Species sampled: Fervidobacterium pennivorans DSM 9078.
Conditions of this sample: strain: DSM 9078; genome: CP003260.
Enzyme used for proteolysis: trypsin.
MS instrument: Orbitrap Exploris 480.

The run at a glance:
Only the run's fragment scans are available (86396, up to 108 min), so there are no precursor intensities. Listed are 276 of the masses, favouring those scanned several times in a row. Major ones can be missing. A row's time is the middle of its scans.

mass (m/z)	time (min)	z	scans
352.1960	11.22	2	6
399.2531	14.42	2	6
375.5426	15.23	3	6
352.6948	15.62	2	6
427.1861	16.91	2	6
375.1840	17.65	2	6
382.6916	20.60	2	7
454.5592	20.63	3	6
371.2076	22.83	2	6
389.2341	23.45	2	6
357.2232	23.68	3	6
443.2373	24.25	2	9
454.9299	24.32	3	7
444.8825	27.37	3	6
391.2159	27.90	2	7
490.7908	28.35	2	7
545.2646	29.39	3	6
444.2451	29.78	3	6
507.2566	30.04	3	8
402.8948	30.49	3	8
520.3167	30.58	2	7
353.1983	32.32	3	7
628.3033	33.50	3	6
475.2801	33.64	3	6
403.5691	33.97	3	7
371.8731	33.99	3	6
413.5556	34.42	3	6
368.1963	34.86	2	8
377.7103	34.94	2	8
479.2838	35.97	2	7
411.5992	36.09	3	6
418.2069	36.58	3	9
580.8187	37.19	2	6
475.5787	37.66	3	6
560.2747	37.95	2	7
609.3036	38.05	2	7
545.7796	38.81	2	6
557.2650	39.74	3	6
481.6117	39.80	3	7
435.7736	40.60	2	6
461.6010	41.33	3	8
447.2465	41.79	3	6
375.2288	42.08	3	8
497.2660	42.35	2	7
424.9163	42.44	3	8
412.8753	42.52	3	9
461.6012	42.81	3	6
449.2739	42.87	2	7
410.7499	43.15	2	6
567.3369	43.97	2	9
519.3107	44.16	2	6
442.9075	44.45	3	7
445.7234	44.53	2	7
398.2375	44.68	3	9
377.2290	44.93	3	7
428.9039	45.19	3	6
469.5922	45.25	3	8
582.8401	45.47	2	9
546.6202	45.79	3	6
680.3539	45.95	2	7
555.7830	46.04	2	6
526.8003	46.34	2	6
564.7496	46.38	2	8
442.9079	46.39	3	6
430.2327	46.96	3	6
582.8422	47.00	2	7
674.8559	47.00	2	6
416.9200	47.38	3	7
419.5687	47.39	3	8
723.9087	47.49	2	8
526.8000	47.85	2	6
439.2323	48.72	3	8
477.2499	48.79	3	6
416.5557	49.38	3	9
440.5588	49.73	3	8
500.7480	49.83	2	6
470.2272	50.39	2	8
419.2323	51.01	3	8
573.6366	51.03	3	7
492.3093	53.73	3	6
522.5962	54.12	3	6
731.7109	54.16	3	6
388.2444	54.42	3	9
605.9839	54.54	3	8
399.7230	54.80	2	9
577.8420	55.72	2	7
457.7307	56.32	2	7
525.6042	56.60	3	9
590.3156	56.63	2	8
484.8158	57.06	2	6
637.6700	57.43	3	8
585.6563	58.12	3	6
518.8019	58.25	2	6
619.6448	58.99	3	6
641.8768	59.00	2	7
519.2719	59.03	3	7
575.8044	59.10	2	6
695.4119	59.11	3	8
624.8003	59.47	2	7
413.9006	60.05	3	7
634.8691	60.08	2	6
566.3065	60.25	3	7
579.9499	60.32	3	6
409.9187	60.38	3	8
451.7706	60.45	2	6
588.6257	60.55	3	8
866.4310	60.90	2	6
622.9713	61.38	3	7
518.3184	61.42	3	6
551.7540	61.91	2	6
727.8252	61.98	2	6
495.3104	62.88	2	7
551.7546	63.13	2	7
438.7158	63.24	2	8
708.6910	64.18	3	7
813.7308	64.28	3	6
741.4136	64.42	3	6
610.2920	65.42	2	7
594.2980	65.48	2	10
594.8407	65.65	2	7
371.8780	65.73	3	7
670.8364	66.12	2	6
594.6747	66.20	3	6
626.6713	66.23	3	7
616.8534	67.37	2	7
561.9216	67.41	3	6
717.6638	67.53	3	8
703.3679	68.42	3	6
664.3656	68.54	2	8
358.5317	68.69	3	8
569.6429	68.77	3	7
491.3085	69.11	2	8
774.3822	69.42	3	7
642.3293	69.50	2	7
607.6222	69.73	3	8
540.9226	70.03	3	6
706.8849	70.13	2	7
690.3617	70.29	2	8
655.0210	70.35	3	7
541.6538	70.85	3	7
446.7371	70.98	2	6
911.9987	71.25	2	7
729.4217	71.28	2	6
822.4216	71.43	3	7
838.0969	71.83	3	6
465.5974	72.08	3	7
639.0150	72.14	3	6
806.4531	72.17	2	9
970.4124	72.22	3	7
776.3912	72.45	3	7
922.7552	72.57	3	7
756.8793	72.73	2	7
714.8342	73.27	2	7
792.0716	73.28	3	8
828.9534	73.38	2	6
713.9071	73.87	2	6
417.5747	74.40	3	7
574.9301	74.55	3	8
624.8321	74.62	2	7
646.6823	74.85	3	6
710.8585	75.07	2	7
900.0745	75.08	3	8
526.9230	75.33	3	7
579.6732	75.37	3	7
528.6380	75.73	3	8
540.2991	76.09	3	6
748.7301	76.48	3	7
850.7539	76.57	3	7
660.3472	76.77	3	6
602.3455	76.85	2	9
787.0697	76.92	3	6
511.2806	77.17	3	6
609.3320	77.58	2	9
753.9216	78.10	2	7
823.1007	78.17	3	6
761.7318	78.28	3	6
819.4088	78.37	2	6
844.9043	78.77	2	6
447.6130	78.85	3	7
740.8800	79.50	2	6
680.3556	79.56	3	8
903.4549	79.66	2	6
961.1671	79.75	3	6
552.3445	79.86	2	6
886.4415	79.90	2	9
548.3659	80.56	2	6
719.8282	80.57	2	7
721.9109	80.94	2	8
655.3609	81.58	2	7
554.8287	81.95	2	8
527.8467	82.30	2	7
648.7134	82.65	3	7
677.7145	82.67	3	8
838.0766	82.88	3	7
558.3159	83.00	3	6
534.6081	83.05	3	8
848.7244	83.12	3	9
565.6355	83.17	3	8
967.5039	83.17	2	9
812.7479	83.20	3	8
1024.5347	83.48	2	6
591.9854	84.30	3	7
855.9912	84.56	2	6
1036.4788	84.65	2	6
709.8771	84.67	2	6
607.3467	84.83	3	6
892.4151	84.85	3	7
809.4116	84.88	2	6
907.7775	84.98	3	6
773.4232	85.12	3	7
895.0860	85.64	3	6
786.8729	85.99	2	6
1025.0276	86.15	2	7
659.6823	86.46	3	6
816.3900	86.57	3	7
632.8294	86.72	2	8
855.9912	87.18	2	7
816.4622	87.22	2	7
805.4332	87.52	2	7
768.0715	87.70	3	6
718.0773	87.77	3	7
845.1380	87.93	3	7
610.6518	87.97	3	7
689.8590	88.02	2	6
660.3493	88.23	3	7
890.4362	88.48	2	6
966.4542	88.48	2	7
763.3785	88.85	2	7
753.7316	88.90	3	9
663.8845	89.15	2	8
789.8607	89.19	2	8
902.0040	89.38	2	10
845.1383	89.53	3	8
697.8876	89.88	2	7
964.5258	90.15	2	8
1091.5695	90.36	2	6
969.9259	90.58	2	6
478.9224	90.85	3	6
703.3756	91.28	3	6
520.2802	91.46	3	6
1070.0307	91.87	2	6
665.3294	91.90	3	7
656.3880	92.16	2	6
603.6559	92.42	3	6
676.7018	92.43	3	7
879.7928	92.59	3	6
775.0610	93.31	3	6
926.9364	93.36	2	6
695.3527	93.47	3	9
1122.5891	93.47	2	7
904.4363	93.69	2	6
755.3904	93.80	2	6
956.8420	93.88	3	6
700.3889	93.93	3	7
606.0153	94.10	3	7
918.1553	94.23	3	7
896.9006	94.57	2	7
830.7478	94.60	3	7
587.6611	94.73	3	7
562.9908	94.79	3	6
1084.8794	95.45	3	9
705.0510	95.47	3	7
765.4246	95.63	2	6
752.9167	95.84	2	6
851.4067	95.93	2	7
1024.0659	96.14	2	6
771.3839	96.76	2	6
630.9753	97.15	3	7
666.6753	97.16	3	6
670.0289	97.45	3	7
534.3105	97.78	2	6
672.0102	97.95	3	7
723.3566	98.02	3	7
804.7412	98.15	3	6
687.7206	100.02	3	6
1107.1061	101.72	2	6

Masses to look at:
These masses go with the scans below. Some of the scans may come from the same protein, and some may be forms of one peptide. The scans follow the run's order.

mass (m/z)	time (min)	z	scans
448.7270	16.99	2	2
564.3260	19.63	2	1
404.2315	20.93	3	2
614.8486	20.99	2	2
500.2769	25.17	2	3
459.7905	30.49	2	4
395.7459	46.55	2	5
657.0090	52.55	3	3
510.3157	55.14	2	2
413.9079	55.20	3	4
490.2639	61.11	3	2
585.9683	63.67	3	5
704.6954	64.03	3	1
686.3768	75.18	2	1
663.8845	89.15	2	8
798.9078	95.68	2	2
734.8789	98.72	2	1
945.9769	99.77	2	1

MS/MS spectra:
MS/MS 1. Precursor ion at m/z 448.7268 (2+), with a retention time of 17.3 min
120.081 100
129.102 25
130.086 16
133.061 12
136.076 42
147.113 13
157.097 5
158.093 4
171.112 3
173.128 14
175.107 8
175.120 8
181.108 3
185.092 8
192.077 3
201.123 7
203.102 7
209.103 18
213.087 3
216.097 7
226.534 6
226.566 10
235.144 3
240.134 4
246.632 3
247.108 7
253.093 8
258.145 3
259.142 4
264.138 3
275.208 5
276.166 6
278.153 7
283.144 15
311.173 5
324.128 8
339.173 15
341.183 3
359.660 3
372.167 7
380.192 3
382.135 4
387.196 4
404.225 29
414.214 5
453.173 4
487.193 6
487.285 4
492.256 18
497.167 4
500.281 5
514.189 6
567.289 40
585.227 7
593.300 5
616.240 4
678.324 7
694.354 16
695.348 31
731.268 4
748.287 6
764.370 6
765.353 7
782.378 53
Annotated peaks:
m/z 175.120: y1
m/z 492.256: y4
m/z 246.632: y4²⁺
m/z 593.300: y5
m/z 694.354: y6
m/z 203.102: b2
m/z 158.093: y1-NH3
m/z 339.173: y6-NH3²⁺
m/z 185.092: b2-H2O
m/z 175.107: a2
m/z 136.076: imm Y
Candidate: TTTTPYGR (prob. 95%)
From: 2-oxoacid:ferredoxin oxidoreductase, beta subunit (Ferpe_0350, H9UAE8)
Probable second peptide in the scan: ISQYGATR, charge 2, m/z 448.24; its peaks: b2 201.123, y2 276.166, y4 404.225, y5 567.289, y6 695.348, y7 782.378

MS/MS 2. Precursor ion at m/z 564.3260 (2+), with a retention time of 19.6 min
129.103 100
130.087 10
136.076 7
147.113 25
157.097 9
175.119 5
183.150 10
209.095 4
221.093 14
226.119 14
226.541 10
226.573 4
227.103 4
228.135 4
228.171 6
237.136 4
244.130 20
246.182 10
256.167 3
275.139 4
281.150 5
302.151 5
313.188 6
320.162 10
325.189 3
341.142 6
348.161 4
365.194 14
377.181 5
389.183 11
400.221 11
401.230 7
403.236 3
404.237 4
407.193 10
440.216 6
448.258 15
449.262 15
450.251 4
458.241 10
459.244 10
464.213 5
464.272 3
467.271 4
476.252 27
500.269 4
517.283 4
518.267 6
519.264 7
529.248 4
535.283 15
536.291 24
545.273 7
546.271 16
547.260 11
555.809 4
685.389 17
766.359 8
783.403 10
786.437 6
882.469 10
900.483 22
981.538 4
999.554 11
Annotated peaks:
m/z 147.113: y1
m/z 246.182: y2
m/z 685.389: y6
m/z 786.437: y7
m/z 900.483: y8
m/z 999.554: y9
m/z 228.171: b2
m/z 783.403: b7
m/z 882.469: b8
m/z 981.538: b9
m/z 129.103: y1-H2O
m/z 130.087: y1-NH3
m/z 325.189: b3-NH3
m/z 555.809: prec-NH3²⁺
m/z 440.216: internal PQDV
Candidate: KVNTPQDVVK (prob. 99%)
From: 2-oxoacid:ferredoxin oxidoreductase, beta subunit (Ferpe_0350, H9UAE8)

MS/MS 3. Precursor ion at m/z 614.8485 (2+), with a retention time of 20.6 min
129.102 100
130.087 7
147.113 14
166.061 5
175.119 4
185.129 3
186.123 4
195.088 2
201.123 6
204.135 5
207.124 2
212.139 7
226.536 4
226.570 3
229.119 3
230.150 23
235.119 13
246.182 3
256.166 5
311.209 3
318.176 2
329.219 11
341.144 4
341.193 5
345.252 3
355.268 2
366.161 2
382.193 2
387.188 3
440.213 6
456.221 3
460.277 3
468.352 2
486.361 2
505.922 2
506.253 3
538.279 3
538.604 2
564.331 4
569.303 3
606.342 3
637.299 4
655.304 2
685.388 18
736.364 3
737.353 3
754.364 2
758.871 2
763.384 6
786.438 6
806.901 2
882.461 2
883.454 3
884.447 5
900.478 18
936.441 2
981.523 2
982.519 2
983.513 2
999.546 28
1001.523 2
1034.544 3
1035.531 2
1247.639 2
Against scan 2, this peptide measures about 101.04 Da heavier. The peaks in common include scan 2's y1, y2, y6, y7, y8 and y9. Moved by the same mass: that scan's b2 to 329.219 (b3 here), b7 to 884.447 (b8 here), b8 to 983.513 (b9 here).
Annotated peaks:
m/z 147.113: y1
m/z 246.182: y2
m/z 345.252: y3
m/z 460.277: y4
m/z 685.388: y6
m/z 786.438: y7
m/z 900.478: y8
m/z 999.546: y9
m/z 564.331: y10²⁺
m/z 230.150: b2
m/z 329.219: b3
m/z 884.447: b8
m/z 983.513: b9
m/z 129.102: y1-H2O
m/z 130.087: y1-NH3
m/z 882.461: y8-H2O
m/z 883.454: y8-NH3
m/z 982.519: y9-NH3
m/z 212.139: b2-H2O
m/z 311.209: b3-H2O
m/z 341.144: internal PQD
m/z 440.213: internal PQDV
Candidate: TKVNTPQDVVK (prob. 99%)
From: 2-oxoacid:ferredoxin oxidoreductase, beta subunit (Ferpe_0350, H9UAE8)
Probable second peptide in the scan: TKPHMNVGTIGHIDHGK, charge 3, m/z 614.65; its peaks: y2 204.135, y3 341.193, y4 456.221, y5 569.303, y7 763.384, y10 1034.544

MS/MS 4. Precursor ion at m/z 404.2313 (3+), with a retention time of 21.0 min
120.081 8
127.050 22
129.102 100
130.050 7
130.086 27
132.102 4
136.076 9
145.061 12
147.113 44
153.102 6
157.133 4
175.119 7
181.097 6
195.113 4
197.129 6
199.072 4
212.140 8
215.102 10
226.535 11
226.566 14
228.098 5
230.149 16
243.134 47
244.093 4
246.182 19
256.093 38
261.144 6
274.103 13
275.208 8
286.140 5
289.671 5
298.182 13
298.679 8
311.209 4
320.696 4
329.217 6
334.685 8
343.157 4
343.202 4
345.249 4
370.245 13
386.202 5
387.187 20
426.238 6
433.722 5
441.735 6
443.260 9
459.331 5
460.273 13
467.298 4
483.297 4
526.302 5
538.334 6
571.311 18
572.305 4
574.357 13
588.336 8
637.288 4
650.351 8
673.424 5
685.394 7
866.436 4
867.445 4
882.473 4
Compared with scan 3, the neutral mass is about 18.01 Da lighter. Shared peaks include that scan's b2, b3, y1, y2, y3, y4 and y6. Moved by the same mass: scan 3's b8 to 866.436, y8 to 882.473.
Annotated peaks:
m/z 147.113: y1
m/z 246.182: y2
m/z 345.249: y3
m/z 460.273: y4
m/z 588.336: y5
m/z 685.394: y6
m/z 343.202: y6²⁺
m/z 882.473: y8
m/z 441.735: y8²⁺
m/z 230.149: b2
m/z 329.217: b3
m/z 443.260: b4
m/z 526.302: b5
m/z 866.436: b8
m/z 433.722: b8²⁺
m/z 129.102: y1-H2O
m/z 130.086: y1-NH3
m/z 571.311: y5-NH3
m/z 334.685: y6-NH3²⁺
m/z 212.140: b2-H2O
m/z 311.209: b3-H2O
m/z 426.238: b4-NH3
Candidate: TKVNT[Dehydrated]PQDVVK (prob. 90%)
From: 2-oxoacid:ferredoxin oxidoreductase, beta subunit (Ferpe_0350, H9UAE8)

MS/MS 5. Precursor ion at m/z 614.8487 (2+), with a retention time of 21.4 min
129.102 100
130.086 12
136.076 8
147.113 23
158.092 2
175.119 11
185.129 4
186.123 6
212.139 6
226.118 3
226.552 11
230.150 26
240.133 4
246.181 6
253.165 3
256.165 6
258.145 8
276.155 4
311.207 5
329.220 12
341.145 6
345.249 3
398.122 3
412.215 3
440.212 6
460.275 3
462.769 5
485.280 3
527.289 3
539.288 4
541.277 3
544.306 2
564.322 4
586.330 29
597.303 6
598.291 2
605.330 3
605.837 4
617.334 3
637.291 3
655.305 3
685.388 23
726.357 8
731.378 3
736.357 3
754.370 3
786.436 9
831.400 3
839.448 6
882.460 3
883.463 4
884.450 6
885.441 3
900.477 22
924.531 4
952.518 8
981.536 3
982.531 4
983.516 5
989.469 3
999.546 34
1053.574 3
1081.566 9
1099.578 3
Same precursor as scan 3. The peaks in common include scan 3's y2, y3, y4, y6, y7, y8, y9 and y10²⁺.
Annotated peaks:
m/z 147.113: y1
m/z 246.181: y2
m/z 345.249: y3
m/z 460.275: y4
m/z 685.388: y6
m/z 786.436: y7
m/z 900.477: y8
m/z 999.546: y9
m/z 564.322: y10²⁺
m/z 230.150: b2
m/z 329.220: b3
m/z 544.306: b5
m/z 884.450: b8
m/z 983.516: b9
m/z 129.102: y1-H2O
m/z 130.086: y1-NH3
m/z 882.460: y8-H2O
m/z 981.536: y9-H2O
m/z 212.139: b2-H2O
m/z 311.207: b3-H2O
m/z 605.837: prec-H2O²⁺
m/z 226.118: internal PQ
m/z 341.145: internal PQD
m/z 412.215: internal VNTP
m/z 440.212: internal PQDV
m/z 982.531: y9-H2O M+1
Candidate: TKVNTPQDVVK (prob. 99%)
From: 2-oxoacid:ferredoxin oxidoreductase, beta subunit (Ferpe_0350, H9UAE8)

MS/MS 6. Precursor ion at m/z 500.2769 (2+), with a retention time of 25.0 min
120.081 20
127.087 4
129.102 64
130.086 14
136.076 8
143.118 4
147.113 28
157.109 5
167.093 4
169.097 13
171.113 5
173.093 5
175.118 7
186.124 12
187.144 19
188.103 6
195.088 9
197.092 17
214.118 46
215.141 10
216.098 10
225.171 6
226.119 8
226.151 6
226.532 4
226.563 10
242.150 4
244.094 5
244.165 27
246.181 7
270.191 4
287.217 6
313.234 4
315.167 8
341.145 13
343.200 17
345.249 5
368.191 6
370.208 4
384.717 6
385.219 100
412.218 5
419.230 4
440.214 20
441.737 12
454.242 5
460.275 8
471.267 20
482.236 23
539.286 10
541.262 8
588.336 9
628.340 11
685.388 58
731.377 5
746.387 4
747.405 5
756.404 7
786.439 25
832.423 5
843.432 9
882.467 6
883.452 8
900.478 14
Compared with scan 2, the neutral mass is about 128.10 Da lighter. Recurring here: scan 2's y1, y2, y6, y7 and y8.
Annotated peaks:
m/z 147.113: y1
m/z 246.181: y2
m/z 345.249: y3
m/z 460.275: y4
m/z 588.336: y5
m/z 685.388: y6
m/z 343.200: y6²⁺
m/z 786.439: y7
m/z 900.478: y8
m/z 214.118: b2
m/z 315.167: b3
m/z 412.218: b4
m/z 129.102: y1-H2O
m/z 130.086: y1-NH3
m/z 384.717: y7-H2O²⁺
m/z 882.467: y8-H2O
m/z 883.452: y8-NH3
m/z 441.737: y8-H2O²⁺
m/z 197.092: b2-NH3
m/z 186.124: a2
m/z 341.145: internal PQD
m/z 440.214: internal PQDV
m/z 539.286: internal PQDVV
Candidate: VNTPQDVVK (prob. 99%)
From: 2-oxoacid:ferredoxin oxidoreductase, beta subunit (Ferpe_0350, H9UAE8)

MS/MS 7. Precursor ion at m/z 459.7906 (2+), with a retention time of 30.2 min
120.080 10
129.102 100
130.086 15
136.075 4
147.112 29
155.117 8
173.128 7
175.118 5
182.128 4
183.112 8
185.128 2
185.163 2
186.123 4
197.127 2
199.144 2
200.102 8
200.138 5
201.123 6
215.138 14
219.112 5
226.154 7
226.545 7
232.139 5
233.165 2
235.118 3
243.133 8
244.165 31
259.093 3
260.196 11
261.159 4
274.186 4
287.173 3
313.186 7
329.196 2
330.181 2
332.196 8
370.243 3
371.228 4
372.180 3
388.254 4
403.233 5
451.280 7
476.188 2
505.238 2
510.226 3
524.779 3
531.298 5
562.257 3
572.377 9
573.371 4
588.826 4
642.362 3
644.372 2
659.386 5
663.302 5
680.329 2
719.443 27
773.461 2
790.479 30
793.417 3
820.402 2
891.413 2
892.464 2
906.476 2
Annotated peaks:
m/z 147.112: y1
m/z 260.196: y2
m/z 388.254: y3
m/z 572.377: y5
m/z 719.443: y6
m/z 790.479: y7
m/z 200.138: b2
m/z 659.386: b6
m/z 129.102: y1-H2O
m/z 130.086: y1-NH3
m/z 370.243: y3-H2O
m/z 371.228: y3-NH3
m/z 182.128: b2-H2O
m/z 183.112: b2-NH3
m/z 329.196: b3-H2O
m/z 330.181: b3-NH3
m/z 642.362: b6-NH3
m/z 451.280: prec-NH3²⁺
m/z 313.186: internal LAQ
m/z 332.196: internal AFL
m/z 403.233: internal AFLA
m/z 120.080: imm F
Candidate: KAFLAQIK (prob. 99%)
From: 2-oxoacid:ferredoxin oxidoreductase, beta subunit (Ferpe_0350, H9UAE8)

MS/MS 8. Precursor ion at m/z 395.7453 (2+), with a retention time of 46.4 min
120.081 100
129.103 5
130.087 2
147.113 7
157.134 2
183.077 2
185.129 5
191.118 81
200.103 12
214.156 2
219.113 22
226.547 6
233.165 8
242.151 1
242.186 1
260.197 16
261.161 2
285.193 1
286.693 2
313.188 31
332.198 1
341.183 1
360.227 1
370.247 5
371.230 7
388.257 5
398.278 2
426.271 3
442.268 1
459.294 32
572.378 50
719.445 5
Against scan 7, the neutral mass is about 128.09 Da lighter. Recurring here: that scan's y1, y2, y3, y5 and y6.
Annotated peaks:
m/z 147.113: y1
m/z 260.197: y2
m/z 388.257: y3
m/z 459.294: y4
m/z 572.378: y5
m/z 286.693: y5²⁺
m/z 719.445: y6
m/z 360.227: y6²⁺
m/z 219.113: b2
m/z 332.198: b3
m/z 129.103: y1-H2O
m/z 130.087: y1-NH3
m/z 242.186: y2-H2O
m/z 370.247: y3-H2O
m/z 371.230: y3-NH3
m/z 442.268: y4-NH3
m/z 191.118: a2
m/z 157.134: internal LA-CO
m/z 185.129: internal LA
m/z 200.103: internal AQ
m/z 214.156: internal QI-CO
m/z 233.165: internal FL-CO
m/z 242.151: internal QI
m/z 261.161: internal FL
m/z 313.188: internal LAQ
m/z 426.271: internal LAQI
m/z 120.081: imm F
Candidate: AFLAQIK (prob. 99%)
From: 2-oxoacid:ferredoxin oxidoreductase, beta subunit (Ferpe_0350, H9UAE8)

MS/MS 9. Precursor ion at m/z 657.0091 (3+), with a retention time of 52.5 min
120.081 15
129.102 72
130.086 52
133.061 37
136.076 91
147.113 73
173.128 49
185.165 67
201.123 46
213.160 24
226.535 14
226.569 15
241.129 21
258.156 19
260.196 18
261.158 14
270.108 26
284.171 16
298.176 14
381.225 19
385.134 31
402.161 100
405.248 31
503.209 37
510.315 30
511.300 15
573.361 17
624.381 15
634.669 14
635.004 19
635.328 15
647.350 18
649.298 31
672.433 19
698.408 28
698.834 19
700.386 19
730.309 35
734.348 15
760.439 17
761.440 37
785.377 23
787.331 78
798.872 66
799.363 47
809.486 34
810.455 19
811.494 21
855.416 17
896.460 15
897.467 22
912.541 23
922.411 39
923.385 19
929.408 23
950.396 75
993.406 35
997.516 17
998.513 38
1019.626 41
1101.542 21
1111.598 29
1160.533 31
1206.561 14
Annotated peaks:
m/z 147.113: y1
m/z 260.196: y2
m/z 573.361: y5
m/z 672.433: y6
m/z 809.486: y7
m/z 405.248: y7²⁺
m/z 1019.626: y9
m/z 510.315: y9²⁺
m/z 730.309: b7
m/z 787.331: b8
m/z 950.396: b9
m/z 1160.533: b11
m/z 649.298: b12²⁺
m/z 698.834: b13²⁺
m/z 734.348: b14²⁺
m/z 798.872: b15²⁺
m/z 855.416: b16²⁺
m/z 129.102: y1-H2O
m/z 130.086: y1-NH3
m/z 402.161: internal SAEN
m/z 647.350: internal PLHVAE
m/z 136.076: imm Y
Candidate: GRSAENDGYPLHVAEIIK (prob. 99%)
From: 2-oxoacid:ferredoxin oxidoreductase, beta subunit (Ferpe_0350, H9UAE8)

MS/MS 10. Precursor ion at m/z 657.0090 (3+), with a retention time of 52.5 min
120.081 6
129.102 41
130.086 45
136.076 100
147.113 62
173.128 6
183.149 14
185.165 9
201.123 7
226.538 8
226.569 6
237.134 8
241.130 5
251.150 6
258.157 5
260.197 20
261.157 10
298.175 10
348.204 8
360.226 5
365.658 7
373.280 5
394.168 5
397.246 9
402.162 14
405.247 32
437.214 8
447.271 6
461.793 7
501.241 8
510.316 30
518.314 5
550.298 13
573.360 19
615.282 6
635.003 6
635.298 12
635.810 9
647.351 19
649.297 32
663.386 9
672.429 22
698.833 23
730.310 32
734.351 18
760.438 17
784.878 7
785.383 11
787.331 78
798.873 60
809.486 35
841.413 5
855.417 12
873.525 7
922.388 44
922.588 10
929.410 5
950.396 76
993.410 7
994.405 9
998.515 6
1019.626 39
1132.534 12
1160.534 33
The same precursor as scan 9 and at about the same time. The peaks in common include scan 9's y1, y2, y5, y6, y7, y7²⁺, y9 and y9²⁺.
Annotated peaks:
m/z 147.113: y1
m/z 260.197: y2
m/z 373.280: y3
m/z 573.360: y5
m/z 672.429: y6
m/z 809.486: y7
m/z 405.247: y7²⁺
m/z 461.793: y8²⁺
m/z 1019.626: y9
m/z 510.316: y9²⁺
m/z 501.241: b5
m/z 615.282: b6
m/z 730.310: b7
m/z 365.658: b7²⁺
m/z 787.331: b8
m/z 394.168: b8²⁺
m/z 950.396: b9
m/z 1160.534: b11
m/z 649.297: b12²⁺
m/z 698.833: b13²⁺
m/z 734.351: b14²⁺
m/z 798.873: b15²⁺
m/z 855.417: b16²⁺
m/z 129.102: y1-H2O
m/z 130.086: y1-NH3
m/z 1132.534: a11
m/z 237.134: internal HV
m/z 251.150: internal LH
m/z 348.204: internal PLH
m/z 402.162: internal SAEN
m/z 437.214: internal HVAE
m/z 447.271: internal PLHV
m/z 647.351: internal PLHVAE
m/z 136.076: imm Y
Candidate: GRSAENDGYPLHVAEIIK (prob. 99%)
From: 2-oxoacid:ferredoxin oxidoreductase, beta subunit (Ferpe_0350, H9UAE8)

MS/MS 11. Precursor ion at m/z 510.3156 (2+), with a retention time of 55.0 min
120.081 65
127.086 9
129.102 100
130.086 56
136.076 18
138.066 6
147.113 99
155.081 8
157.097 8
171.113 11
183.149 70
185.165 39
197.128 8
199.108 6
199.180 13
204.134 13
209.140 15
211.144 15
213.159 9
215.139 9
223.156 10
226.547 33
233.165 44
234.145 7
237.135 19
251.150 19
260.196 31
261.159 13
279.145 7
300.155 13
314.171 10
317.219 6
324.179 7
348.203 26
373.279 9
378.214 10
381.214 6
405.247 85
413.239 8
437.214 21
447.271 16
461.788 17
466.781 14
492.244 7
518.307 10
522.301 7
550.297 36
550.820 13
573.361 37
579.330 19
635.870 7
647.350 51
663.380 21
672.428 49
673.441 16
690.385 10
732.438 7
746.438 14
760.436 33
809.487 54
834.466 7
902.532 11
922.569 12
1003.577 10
Relative to scan 10, the neutral mass is about 949.39 Da lighter. Shared peaks include that scan's y1, y2, y3, y5, y6, y7, y7²⁺ and y8²⁺. Shifted by that mass, divided by the ion's charge: scan 10's b11 to 211.144 (b2 here), b15²⁺ to 324.179 (b6²⁺ here).
Annotated peaks:
m/z 147.113: y1
m/z 260.196: y2
m/z 373.279: y3
m/z 573.361: y5
m/z 672.428: y6
m/z 809.487: y7
m/z 405.247: y7²⁺
m/z 922.569: y8
m/z 461.788: y8²⁺
m/z 211.144: b2
m/z 348.203: b3
m/z 447.271: b4
m/z 518.307: b5
m/z 647.350: b6
m/z 324.179: b6²⁺
m/z 760.436: b7
m/z 129.102: y1-H2O
m/z 130.086: y1-NH3
m/z 183.149: a2
m/z 732.438: a7
m/z 171.113: internal VA
m/z 209.140: internal HV-CO
m/z 223.156: internal LH-CO
m/z 237.135: internal HV
m/z 251.150: internal LH
m/z 300.155: internal VAE
m/z 314.171: internal AEI
m/z 413.239: internal VAEI
m/z 437.214: internal HVAE
Candidate: PLHVAEIIK (prob. 99%)
From: 2-oxoacid:ferredoxin oxidoreductase, beta subunit (Ferpe_0350, H9UAE8)

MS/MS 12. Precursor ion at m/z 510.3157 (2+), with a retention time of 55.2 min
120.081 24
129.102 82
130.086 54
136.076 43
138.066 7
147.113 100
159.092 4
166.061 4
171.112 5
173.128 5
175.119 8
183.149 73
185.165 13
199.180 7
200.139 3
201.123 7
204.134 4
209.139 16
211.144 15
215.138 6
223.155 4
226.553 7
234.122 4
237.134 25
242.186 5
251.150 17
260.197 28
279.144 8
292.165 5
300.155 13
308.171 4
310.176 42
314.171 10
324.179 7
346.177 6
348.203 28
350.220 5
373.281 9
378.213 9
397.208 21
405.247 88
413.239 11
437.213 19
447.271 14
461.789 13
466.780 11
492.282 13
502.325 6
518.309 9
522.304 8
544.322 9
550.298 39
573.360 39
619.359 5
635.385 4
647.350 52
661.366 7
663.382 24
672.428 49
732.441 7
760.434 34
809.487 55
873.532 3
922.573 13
Same precursor as scan 11 and at about the same time. The peaks in common include scan 11's y2, y3, y5, y6, y7, y7²⁺, y8 and y8²⁺.
Annotated peaks:
m/z 147.113: y1
m/z 260.197: y2
m/z 373.281: y3
m/z 502.325: y4
m/z 573.360: y5
m/z 672.428: y6
m/z 809.487: y7
m/z 405.247: y7²⁺
m/z 922.573: y8
m/z 461.789: y8²⁺
m/z 211.144: b2
m/z 348.203: b3
m/z 447.271: b4
m/z 518.309: b5
m/z 647.350: b6
m/z 324.179: b6²⁺
m/z 760.434: b7
m/z 129.102: y1-H2O
m/z 130.086: y1-NH3
m/z 242.186: y2-H2O
m/z 183.149: a2
m/z 619.359: a6
m/z 732.441: a7
m/z 171.112: internal VA
m/z 209.139: internal HV-CO
m/z 223.155: internal LH-CO
m/z 237.134: internal HV
m/z 251.150: internal LH
m/z 300.155: internal VAE
m/z 308.171: internal HVA
m/z 314.171: internal AEI
m/z 350.220: internal LHV
m/z 413.239: internal VAEI
m/z 437.213: internal HVAE
Candidate: PLHVAEIIK (prob. 99%)
From: 2-oxoacid:ferredoxin oxidoreductase, beta subunit (Ferpe_0350, H9UAE8)

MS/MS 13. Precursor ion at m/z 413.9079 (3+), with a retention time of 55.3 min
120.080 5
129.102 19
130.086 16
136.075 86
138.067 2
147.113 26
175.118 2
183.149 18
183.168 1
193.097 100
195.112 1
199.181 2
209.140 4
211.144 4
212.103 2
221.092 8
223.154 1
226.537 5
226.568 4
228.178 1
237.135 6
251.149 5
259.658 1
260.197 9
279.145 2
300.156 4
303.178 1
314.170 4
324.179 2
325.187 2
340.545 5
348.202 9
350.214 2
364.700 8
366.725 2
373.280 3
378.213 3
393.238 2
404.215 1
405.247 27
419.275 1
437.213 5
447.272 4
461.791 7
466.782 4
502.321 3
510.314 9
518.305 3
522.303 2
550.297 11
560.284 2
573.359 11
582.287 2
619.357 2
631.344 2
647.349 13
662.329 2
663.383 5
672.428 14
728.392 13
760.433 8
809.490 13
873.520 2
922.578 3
Compared with scan 12, the neutral mass is about 220.09 Da heavier. Shared peaks include that scan's y3, y4, y5, y6, y7, y7²⁺, y8 and y8²⁺.
Annotated peaks:
m/z 147.113: y1
m/z 260.197: y2
m/z 373.280: y3
m/z 502.321: y4
m/z 573.359: y5
m/z 672.428: y6
m/z 809.490: y7
m/z 405.247: y7²⁺
m/z 922.578: y8
m/z 461.791: y8²⁺
m/z 510.314: y9²⁺
m/z 340.545: y9³⁺
m/z 221.092: b2
m/z 129.102: y1-H2O
m/z 130.086: y1-NH3
m/z 193.097: a2
m/z 183.149: internal PL-CO
m/z 209.140: internal HV-CO
m/z 211.144: internal PL
m/z 223.154: internal LH-CO
m/z 237.135: internal HV
m/z 251.149: internal LH
m/z 300.156: internal VAE
m/z 314.170: internal AEI
m/z 348.202: internal PLH
m/z 437.213: internal HVAE
m/z 447.272: internal PLHV
m/z 518.305: internal PLHVA
m/z 647.349: internal PLHVAE
m/z 136.075: imm Y
Candidate: GYPLHVAEIIK (prob. 99%)
From: 2-oxoacid:ferredoxin oxidoreductase, beta subunit (Ferpe_0350, H9UAE8)

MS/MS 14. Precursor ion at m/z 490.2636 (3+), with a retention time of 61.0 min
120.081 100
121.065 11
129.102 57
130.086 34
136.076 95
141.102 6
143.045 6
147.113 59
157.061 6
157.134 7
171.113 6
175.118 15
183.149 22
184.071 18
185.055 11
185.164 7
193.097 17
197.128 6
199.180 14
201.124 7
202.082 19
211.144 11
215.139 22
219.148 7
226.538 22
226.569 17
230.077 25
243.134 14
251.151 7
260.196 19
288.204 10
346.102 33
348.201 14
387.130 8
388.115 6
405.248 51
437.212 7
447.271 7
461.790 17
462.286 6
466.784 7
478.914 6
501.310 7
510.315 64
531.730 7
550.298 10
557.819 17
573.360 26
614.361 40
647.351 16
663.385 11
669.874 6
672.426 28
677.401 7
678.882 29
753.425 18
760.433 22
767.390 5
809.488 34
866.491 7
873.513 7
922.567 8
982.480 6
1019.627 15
Compared with scan 13, the neutral mass is about 229.07 Da heavier. Recurring here: scan 13's y2, y5, y6, y7, y7²⁺, y8, y8²⁺ and y9²⁺.
Annotated peaks:
m/z 147.113: y1
m/z 260.196: y2
m/z 573.360: y5
m/z 672.426: y6
m/z 809.488: y7
m/z 405.248: y7²⁺
m/z 922.567: y8
m/z 461.790: y8²⁺
m/z 1019.627: y9
m/z 510.315: y9²⁺
m/z 230.077: b2
m/z 129.102: y1-H2O
m/z 130.086: y1-NH3
m/z 501.310: y9-H2O²⁺
m/z 202.082: a2
m/z 171.113: internal VA
m/z 183.149: internal PL-CO
m/z 211.144: internal PL
m/z 215.139: internal EI-CO
m/z 243.134: internal EI
m/z 251.151: internal LH
m/z 348.201: internal PLH
m/z 437.212: internal HVAE
m/z 447.271: internal PLHV
m/z 647.351: internal PLHVAE
m/z 136.076: imm Y
Candidate: NDGYPLHVAEIIK (prob. 99%)
From: 2-oxoacid:ferredoxin oxidoreductase, beta subunit (Ferpe_0350, H9UAE8)

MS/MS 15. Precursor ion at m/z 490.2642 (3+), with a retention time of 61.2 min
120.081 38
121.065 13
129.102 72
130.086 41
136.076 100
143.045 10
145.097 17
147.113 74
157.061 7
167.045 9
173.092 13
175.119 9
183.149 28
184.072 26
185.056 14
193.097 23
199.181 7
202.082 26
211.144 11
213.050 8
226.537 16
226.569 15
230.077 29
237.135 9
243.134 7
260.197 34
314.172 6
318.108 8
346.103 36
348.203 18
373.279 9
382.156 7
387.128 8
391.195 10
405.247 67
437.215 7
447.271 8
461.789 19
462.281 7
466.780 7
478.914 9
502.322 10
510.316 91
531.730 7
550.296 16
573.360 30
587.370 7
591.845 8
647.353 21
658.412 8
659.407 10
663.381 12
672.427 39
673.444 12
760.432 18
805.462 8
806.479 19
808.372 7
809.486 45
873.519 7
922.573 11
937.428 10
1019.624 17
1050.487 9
The same precursor as scan 14 and at about the same time. Recurring here: that scan's y5, y6, y7, y7²⁺, y8, y8²⁺, y9 and y9²⁺.
Annotated peaks:
m/z 147.113: y1
m/z 260.197: y2
m/z 373.279: y3
m/z 502.322: y4
m/z 573.360: y5
m/z 672.427: y6
m/z 809.486: y7
m/z 405.247: y7²⁺
m/z 922.573: y8
m/z 461.789: y8²⁺
m/z 1019.624: y9
m/z 510.316: y9²⁺
m/z 591.845: y10²⁺
m/z 230.077: b2
m/z 129.102: y1-H2O
m/z 130.086: y1-NH3
m/z 213.050: b2-NH3
m/z 202.082: a2
m/z 183.149: internal PL-CO
m/z 211.144: internal PL
m/z 237.135: internal HV
m/z 243.134: internal EI
m/z 314.172: internal AEI
m/z 348.203: internal PLH
m/z 437.215: internal HVAE
m/z 447.271: internal PLHV
m/z 647.353: internal PLHVAE
m/z 136.076: imm Y
Candidate: NDGYPLHVAEIIK (prob. 99%)
From: 2-oxoacid:ferredoxin oxidoreductase, beta subunit (Ferpe_0350, H9UAE8)

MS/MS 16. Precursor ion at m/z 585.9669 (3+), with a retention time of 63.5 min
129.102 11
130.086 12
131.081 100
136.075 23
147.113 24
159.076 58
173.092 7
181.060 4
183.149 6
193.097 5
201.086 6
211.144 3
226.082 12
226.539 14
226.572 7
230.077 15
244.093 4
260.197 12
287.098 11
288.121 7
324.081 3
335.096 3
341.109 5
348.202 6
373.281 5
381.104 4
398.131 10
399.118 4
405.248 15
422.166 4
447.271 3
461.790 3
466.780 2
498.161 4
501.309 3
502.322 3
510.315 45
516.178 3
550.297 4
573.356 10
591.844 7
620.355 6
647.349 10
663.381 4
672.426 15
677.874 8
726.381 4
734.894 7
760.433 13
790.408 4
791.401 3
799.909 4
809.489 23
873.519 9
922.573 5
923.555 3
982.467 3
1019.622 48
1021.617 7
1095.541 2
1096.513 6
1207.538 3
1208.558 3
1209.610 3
Relative to scan 10, the neutral mass is about 213.13 Da lighter. Shared peaks include scan 10's y3, y5, y6, y7, y7²⁺, y8²⁺, y9 and y9²⁺. Shifted by that mass: that scan's b5 to 288.121 (b3 here).
Annotated peaks:
m/z 147.113: y1
m/z 260.197: y2
m/z 373.281: y3
m/z 502.322: y4
m/z 573.356: y5
m/z 672.426: y6
m/z 809.489: y7
m/z 405.248: y7²⁺
m/z 922.573: y8
m/z 461.790: y8²⁺
m/z 1019.622: y9
m/z 510.315: y9²⁺
m/z 591.844: y10²⁺
m/z 620.355: y11²⁺
m/z 677.874: y12²⁺
m/z 734.894: y13²⁺
m/z 159.076: b2
m/z 288.121: b3
m/z 129.102: y1-H2O
m/z 130.086: y1-NH3
m/z 501.309: y9-H2O²⁺
m/z 726.381: y13-NH3²⁺
m/z 790.408: y14-H2O²⁺
m/z 131.081: a2
m/z 173.092: internal AE-CO
m/z 183.149: internal PL-CO
m/z 201.086: internal AE
m/z 211.144: internal PL
m/z 226.082: internal EN-H2O
m/z 230.077: internal ND
m/z 244.093: internal EN
m/z 287.098: internal NDG
m/z 348.202: internal PLH
m/z 447.271: internal PLHV
m/z 647.349: internal PLHVAE
m/z 136.075: imm Y
Candidate: SAENDGYPLHVAEIIK (prob. 99%)
From: 2-oxoacid:ferredoxin oxidoreductase, beta subunit (Ferpe_0350, H9UAE8)

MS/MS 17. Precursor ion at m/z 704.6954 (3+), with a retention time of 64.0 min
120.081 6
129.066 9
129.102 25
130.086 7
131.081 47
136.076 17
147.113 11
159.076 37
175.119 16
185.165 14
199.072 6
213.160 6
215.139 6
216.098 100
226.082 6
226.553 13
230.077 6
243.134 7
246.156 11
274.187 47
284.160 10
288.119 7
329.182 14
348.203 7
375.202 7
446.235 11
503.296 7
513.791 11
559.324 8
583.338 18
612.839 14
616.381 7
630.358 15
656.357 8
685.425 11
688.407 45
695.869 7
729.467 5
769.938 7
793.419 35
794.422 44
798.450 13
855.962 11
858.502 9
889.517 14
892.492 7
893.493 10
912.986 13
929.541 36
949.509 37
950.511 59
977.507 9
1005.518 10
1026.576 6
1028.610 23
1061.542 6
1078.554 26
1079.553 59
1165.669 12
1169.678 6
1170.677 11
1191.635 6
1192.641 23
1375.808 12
Against scan 16, the neutral mass is about 356.19 Da heavier. The peaks in common include that scan's b2 and b3. Shifted by that mass: that scan's y1 to 503.296 (y4 here), y2 to 616.381 (y5 here), y3 to 729.467 (y6 here), y4 to 858.502 (y7 here), y5 to 929.541 (y8 here).
Annotated peaks:
m/z 175.119: y1
m/z 246.156: y2
m/z 375.202: y3
m/z 503.296: y4
m/z 616.381: y5
m/z 729.467: y6
m/z 858.502: y7
m/z 929.541: y8
m/z 1028.610: y9
m/z 1165.669: y10
m/z 583.338: y10²⁺
m/z 1375.808: y12
m/z 688.407: y12²⁺
m/z 769.938: y13²⁺
m/z 798.450: y14²⁺
m/z 855.962: y15²⁺
m/z 912.986: y16²⁺
m/z 977.507: y17²⁺
m/z 159.076: b2
m/z 288.119: b3
m/z 131.081: a2
m/z 348.203: internal PLH
m/z 136.076: imm Y
Candidate: SAENDGYPLHVAEIIKEAR (prob. 99%)
From: 2-oxoacid:ferredoxin oxidoreductase, beta subunit (Ferpe_0350, H9UAE8)
Probable second peptide in the scan: TNIEGVYAIGDVR, charge 2, m/z 703.87; its peaks: b2 216.098, y2 274.187, b3 329.182, y4 446.235, y5 559.324, y6 630.358, y7 793.419, y8 892.492, y9 949.509, y10 1078.554, y11 1191.635

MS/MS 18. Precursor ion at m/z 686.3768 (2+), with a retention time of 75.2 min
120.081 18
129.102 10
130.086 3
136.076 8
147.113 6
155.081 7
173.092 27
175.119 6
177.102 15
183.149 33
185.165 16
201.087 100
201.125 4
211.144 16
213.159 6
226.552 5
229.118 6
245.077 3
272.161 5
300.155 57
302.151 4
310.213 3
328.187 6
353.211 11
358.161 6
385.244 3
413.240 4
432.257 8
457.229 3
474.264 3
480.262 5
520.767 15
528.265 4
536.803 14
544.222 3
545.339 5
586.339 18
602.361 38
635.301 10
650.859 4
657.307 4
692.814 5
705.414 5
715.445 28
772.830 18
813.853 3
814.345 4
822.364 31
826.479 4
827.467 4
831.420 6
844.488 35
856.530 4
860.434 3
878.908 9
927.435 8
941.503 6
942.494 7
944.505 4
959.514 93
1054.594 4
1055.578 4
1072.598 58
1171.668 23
Annotated peaks:
m/z 147.113: y1
m/z 432.257: y3
m/z 545.339: y4
m/z 602.361: y5
m/z 715.445: y6
m/z 844.488: y7
m/z 959.514: y8
m/z 480.262: y8²⁺
m/z 1072.598: y9
m/z 536.803: y9²⁺
m/z 1171.668: y10
m/z 586.339: y10²⁺
m/z 650.859: y11²⁺
m/z 201.087: b2
m/z 300.155: b3
m/z 413.240: b4
m/z 528.265: b5
m/z 657.307: b6
m/z 129.102: y1-H2O
m/z 130.086: y1-NH3
m/z 826.479: y7-H2O
m/z 827.467: y7-NH3
m/z 941.503: y8-H2O
m/z 942.494: y8-NH3
m/z 1054.594: y9-H2O
m/z 1055.578: y9-NH3
m/z 173.092: a2
m/z 272.161: a3
m/z 385.244: a4
m/z 185.165: internal VI-CO
m/z 201.125: internal EV-CO
m/z 213.159: internal VI
m/z 229.118: internal EV
m/z 245.077: internal DE
m/z 328.187: internal VID
m/z 358.161: internal IDE
m/z 457.229: internal EVID
Candidate: AEVIDELGIREK (prob. 99%)
From: 2-oxoacid:ferredoxin oxidoreductase, beta subunit (Ferpe_0350, H9UAE8)

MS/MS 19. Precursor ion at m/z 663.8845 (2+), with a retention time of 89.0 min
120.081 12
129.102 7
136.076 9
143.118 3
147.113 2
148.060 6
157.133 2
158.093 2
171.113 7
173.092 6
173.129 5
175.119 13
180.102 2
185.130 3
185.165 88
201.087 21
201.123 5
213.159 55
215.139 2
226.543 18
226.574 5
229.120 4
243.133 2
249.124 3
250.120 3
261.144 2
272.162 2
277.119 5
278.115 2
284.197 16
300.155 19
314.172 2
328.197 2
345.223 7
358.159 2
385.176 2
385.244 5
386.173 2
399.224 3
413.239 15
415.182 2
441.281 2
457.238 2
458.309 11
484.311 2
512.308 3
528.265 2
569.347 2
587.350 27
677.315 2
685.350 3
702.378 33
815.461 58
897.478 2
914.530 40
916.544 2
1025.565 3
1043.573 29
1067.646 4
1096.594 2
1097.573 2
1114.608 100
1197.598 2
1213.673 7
Annotated peaks:
m/z 175.119: y1
m/z 345.223: y3
m/z 458.309: y4
m/z 587.350: y5
m/z 702.378: y6
m/z 815.461: y7
m/z 914.530: y8
m/z 1043.573: y9
m/z 1114.608: y10
m/z 1213.673: y11
m/z 213.159: b2
m/z 284.197: b3
m/z 413.239: b4
m/z 512.308: b5
m/z 158.093: y1-NH3
m/z 328.197: y3-NH3
m/z 441.281: y4-NH3
m/z 685.350: y6-NH3
m/z 399.224: y7-H2O²⁺
m/z 1025.565: y9-H2O
m/z 1096.594: y10-H2O
m/z 1097.573: y10-NH3
m/z 185.165: a2
m/z 385.244: a4
m/z 484.311: a5
m/z 143.118: internal VA-CO
m/z 171.113: internal VA
m/z 173.092: internal AE-CO
m/z 201.087: internal AE
m/z 201.123: internal EV-CO
m/z 215.139: internal EL-CO
m/z 229.120: internal EV
m/z 243.133: internal EL
m/z 300.155: internal VAE
m/z 358.159: internal IDE
m/z 415.182: internal DELG
Candidate: LVAEVIDELGIR (prob. 99%)
From: 2-oxoacid:ferredoxin oxidoreductase, beta subunit (Ferpe_0350, H9UAE8)

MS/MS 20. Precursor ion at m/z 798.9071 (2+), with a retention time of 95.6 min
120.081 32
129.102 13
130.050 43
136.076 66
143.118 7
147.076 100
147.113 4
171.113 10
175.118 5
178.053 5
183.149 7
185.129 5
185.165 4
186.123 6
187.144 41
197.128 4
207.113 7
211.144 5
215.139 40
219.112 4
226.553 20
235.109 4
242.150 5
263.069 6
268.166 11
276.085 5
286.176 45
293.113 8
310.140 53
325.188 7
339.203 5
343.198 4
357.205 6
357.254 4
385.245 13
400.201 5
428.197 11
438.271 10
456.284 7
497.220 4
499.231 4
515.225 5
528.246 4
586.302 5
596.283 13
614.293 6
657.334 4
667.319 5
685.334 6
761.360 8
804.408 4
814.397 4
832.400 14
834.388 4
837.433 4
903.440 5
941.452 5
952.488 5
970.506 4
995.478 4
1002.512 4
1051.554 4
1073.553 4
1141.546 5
Annotated peaks:
m/z 147.076: y1
m/z 310.140: y2
m/z 528.246: y4
m/z 1141.546: y10
m/z 215.139: b2
m/z 286.176: b3
m/z 385.245: b4
m/z 456.284: b5
m/z 970.506: b10
m/z 130.050: y1-NH3
m/z 293.113: y2-NH3
m/z 197.128: b2-H2O
m/z 268.166: b3-H2O
m/z 438.271: b5-H2O
m/z 952.488: b10-H2O
m/z 1051.554: b11-H2O
m/z 187.144: a2
m/z 143.118: internal AV-CO
m/z 171.113: internal AV
m/z 183.149: internal PI-CO
m/z 185.129: internal IA
m/z 207.113: internal AY-CO
m/z 211.144: internal PI
m/z 219.112: internal FA
m/z 235.109: internal AY
m/z 242.150: internal AVA
m/z 339.203: internal AVAP
m/z 428.197: internal PIGC[Carbamidomethyl]
m/z 515.225: internal PIGC[Carbamidomethyl]S
m/z 614.293: internal PIGC[Carbamidomethyl]SV
m/z 120.081: imm F
m/z 136.076: imm Y
Candidate: TIAVAPIGC[Carbamidomethyl]SVFAYQ (prob. 99%)
From: 2-oxoacid:ferredoxin oxidoreductase, beta subunit (Ferpe_0350, H9UAE8)

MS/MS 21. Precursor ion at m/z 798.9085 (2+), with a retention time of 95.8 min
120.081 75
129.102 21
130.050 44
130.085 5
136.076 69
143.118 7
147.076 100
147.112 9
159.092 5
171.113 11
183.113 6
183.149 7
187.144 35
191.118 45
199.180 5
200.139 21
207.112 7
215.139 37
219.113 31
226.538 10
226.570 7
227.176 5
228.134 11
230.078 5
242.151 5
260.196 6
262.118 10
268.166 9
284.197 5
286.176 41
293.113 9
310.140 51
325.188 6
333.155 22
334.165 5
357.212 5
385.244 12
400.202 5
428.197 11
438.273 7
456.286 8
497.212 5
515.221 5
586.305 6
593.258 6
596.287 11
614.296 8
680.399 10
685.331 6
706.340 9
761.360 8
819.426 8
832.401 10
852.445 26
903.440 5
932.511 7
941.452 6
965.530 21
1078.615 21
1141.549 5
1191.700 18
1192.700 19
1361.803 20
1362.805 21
The same precursor as scan 20 and at about the same time. The peaks in common include that scan's b2, b3, b4, b5, y1 and y2.
Annotated peaks:
m/z 147.076: y1
m/z 310.140: y2
m/z 215.139: b2
m/z 286.176: b3
m/z 385.244: b4
m/z 456.286: b5
m/z 130.050: y1-NH3
m/z 293.113: y2-NH3
m/z 268.166: b3-H2O
m/z 438.273: b5-H2O
m/z 187.144: a2
m/z 143.118: internal AV-CO
m/z 171.113: internal AV
m/z 191.118: internal FA-CO
m/z 219.113: internal FA
m/z 242.151: internal AVA
m/z 284.197: internal IAV
m/z 428.197: internal PIGC[Carbamidomethyl]
m/z 614.296: internal PIGC[Carbamidomethyl]SV
m/z 120.081: imm F
m/z 136.076: imm Y
Candidate: TIAVAPIGC[Carbamidomethyl]SVFAYQ (prob. 85%)
From: 2-oxoacid:ferredoxin oxidoreductase, beta subunit (Ferpe_0350, H9UAE8)

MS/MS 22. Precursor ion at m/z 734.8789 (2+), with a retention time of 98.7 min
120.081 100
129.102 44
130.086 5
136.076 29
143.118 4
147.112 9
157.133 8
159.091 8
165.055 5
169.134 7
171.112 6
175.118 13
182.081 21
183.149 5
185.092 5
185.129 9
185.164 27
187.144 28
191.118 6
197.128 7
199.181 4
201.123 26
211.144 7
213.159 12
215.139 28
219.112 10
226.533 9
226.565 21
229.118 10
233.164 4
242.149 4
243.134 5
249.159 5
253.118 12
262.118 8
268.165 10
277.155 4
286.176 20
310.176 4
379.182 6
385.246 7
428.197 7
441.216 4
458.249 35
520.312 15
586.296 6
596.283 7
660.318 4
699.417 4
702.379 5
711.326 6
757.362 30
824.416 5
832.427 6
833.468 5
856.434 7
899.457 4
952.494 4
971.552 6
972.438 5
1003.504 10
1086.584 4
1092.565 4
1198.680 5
Compared with scan 20, the neutral mass is about 128.06 Da lighter. The peaks in common include scan 20's b2, b3 and b4. Shifted by that mass: that scan's y2 to 182.081 (y1 here).
Annotated peaks:
m/z 182.081: y1
m/z 253.118: y2
m/z 215.139: b2
m/z 286.176: b3
m/z 385.246: b4
m/z 197.128: b2-H2O
m/z 268.165: b3-H2O
m/z 952.494: b10-H2O
m/z 187.144: a2
m/z 242.149: internal AVA
m/z 428.197: internal PIGC[Carbamidomethyl]
m/z 120.081: imm F
m/z 136.076: imm Y
Candidate: TIAVAPIGC[Carbamidomethyl]SVFAY (prob. 90%)
From: 2-oxoacid:ferredoxin oxidoreductase, beta subunit (Ferpe_0350, H9UAE8)

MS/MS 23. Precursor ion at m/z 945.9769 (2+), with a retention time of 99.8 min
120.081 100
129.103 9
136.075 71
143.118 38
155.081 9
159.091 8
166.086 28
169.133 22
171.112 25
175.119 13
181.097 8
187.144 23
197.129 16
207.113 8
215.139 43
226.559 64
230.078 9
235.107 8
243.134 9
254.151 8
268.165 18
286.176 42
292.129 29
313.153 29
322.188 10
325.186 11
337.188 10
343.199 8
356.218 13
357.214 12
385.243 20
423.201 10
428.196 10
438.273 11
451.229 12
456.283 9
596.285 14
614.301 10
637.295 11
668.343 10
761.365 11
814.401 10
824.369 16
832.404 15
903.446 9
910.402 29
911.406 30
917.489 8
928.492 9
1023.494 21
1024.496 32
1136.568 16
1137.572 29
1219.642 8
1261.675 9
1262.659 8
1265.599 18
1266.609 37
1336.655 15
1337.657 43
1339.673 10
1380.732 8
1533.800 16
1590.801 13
Against scan 21, this peptide measures about 294.14 Da heavier. Shared peaks include that scan's b2, b3, b4 and b5.
Annotated peaks:
m/z 166.086: y1
m/z 313.153: y2
m/z 215.139: b2
m/z 286.176: b3
m/z 385.243: b4
m/z 456.283: b5
m/z 423.201: y3-H2O
m/z 197.129: b2-H2O
m/z 268.165: b3-H2O
m/z 438.273: b5-H2O
m/z 187.144: a2
m/z 428.196: internal PIGC[Carbamidomethyl]
m/z 614.301: internal PIGC[Carbamidomethyl]SV
m/z 120.081: imm F
m/z 136.075: imm Y
Candidate: TIAVAPIGC[Carbamidomethyl]SVFAYQFF (prob. 90%)
From: 2-oxoacid:ferredoxin oxidoreductase, beta subunit (Ferpe_0350, H9UAE8)

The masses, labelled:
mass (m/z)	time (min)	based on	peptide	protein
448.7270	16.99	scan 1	TTTTPYGR	2-oxoacid:ferredoxin oxidoreductase, beta subunit (H9UAE8)
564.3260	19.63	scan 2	KVNTPQDVVK	2-oxoacid:ferredoxin oxidoreductase, beta subunit (H9UAE8)
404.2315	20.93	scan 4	TKVNT[Dehydrated]PQDVVK	2-oxoacid:ferredoxin oxidoreductase, beta subunit (H9UAE8)
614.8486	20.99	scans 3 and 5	TKVNTPQDVVK	2-oxoacid:ferredoxin oxidoreductase, beta subunit (H9UAE8)
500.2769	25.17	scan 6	VNTPQDVVK	2-oxoacid:ferredoxin oxidoreductase, beta subunit (H9UAE8)
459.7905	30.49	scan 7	KAFLAQIK	2-oxoacid:ferredoxin oxidoreductase, beta subunit (H9UAE8)
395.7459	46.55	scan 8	AFLAQIK	2-oxoacid:ferredoxin oxidoreductase, beta subunit (H9UAE8)
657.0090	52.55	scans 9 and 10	GRSAENDGYPLHVAEIIK	2-oxoacid:ferredoxin oxidoreductase, beta subunit (H9UAE8)
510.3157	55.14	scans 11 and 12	PLHVAEIIK	2-oxoacid:ferredoxin oxidoreductase, beta subunit (H9UAE8)
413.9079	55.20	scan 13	GYPLHVAEIIK	2-oxoacid:ferredoxin oxidoreductase, beta subunit (H9UAE8)
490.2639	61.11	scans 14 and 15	NDGYPLHVAEIIK	2-oxoacid:ferredoxin oxidoreductase, beta subunit (H9UAE8)
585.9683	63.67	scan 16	SAENDGYPLHVAEIIK	2-oxoacid:ferredoxin oxidoreductase, beta subunit (H9UAE8)
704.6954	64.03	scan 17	SAENDGYPLHVAEIIKEAR	2-oxoacid:ferredoxin oxidoreductase, beta subunit (H9UAE8)
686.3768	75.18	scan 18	AEVIDELGIREK	2-oxoacid:ferredoxin oxidoreductase, beta subunit (H9UAE8)
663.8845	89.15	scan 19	LVAEVIDELGIR	2-oxoacid:ferredoxin oxidoreductase, beta subunit (H9UAE8)
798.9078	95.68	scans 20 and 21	TIAVAPIGC[Carbamidomethyl]SVFAYQ	2-oxoacid:ferredoxin oxidoreductase, beta subunit (H9UAE8)
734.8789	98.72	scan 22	TIAVAPIGC[Carbamidomethyl]SVFAY	2-oxoacid:ferredoxin oxidoreductase, beta subunit (H9UAE8)
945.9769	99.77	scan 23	TIAVAPIGC[Carbamidomethyl]SVFAYQFF	2-oxoacid:ferredoxin oxidoreductase, beta subunit (H9UAE8)

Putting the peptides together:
- Scans 1, 2, 3, 4, 5, 6, 7, 8, 9, 10, 11, 12, 13, 14, 15, 16, 17, 18, 19, 20, 21, 22 and 23: 17 peptides of 2-oxoacid:ferredoxin oxidoreductase, beta subunit (Ferpe_0350, H9UAE8). These scans cover residues 32-62, 144-170, 178-188 and 195-202 of its 251 residues.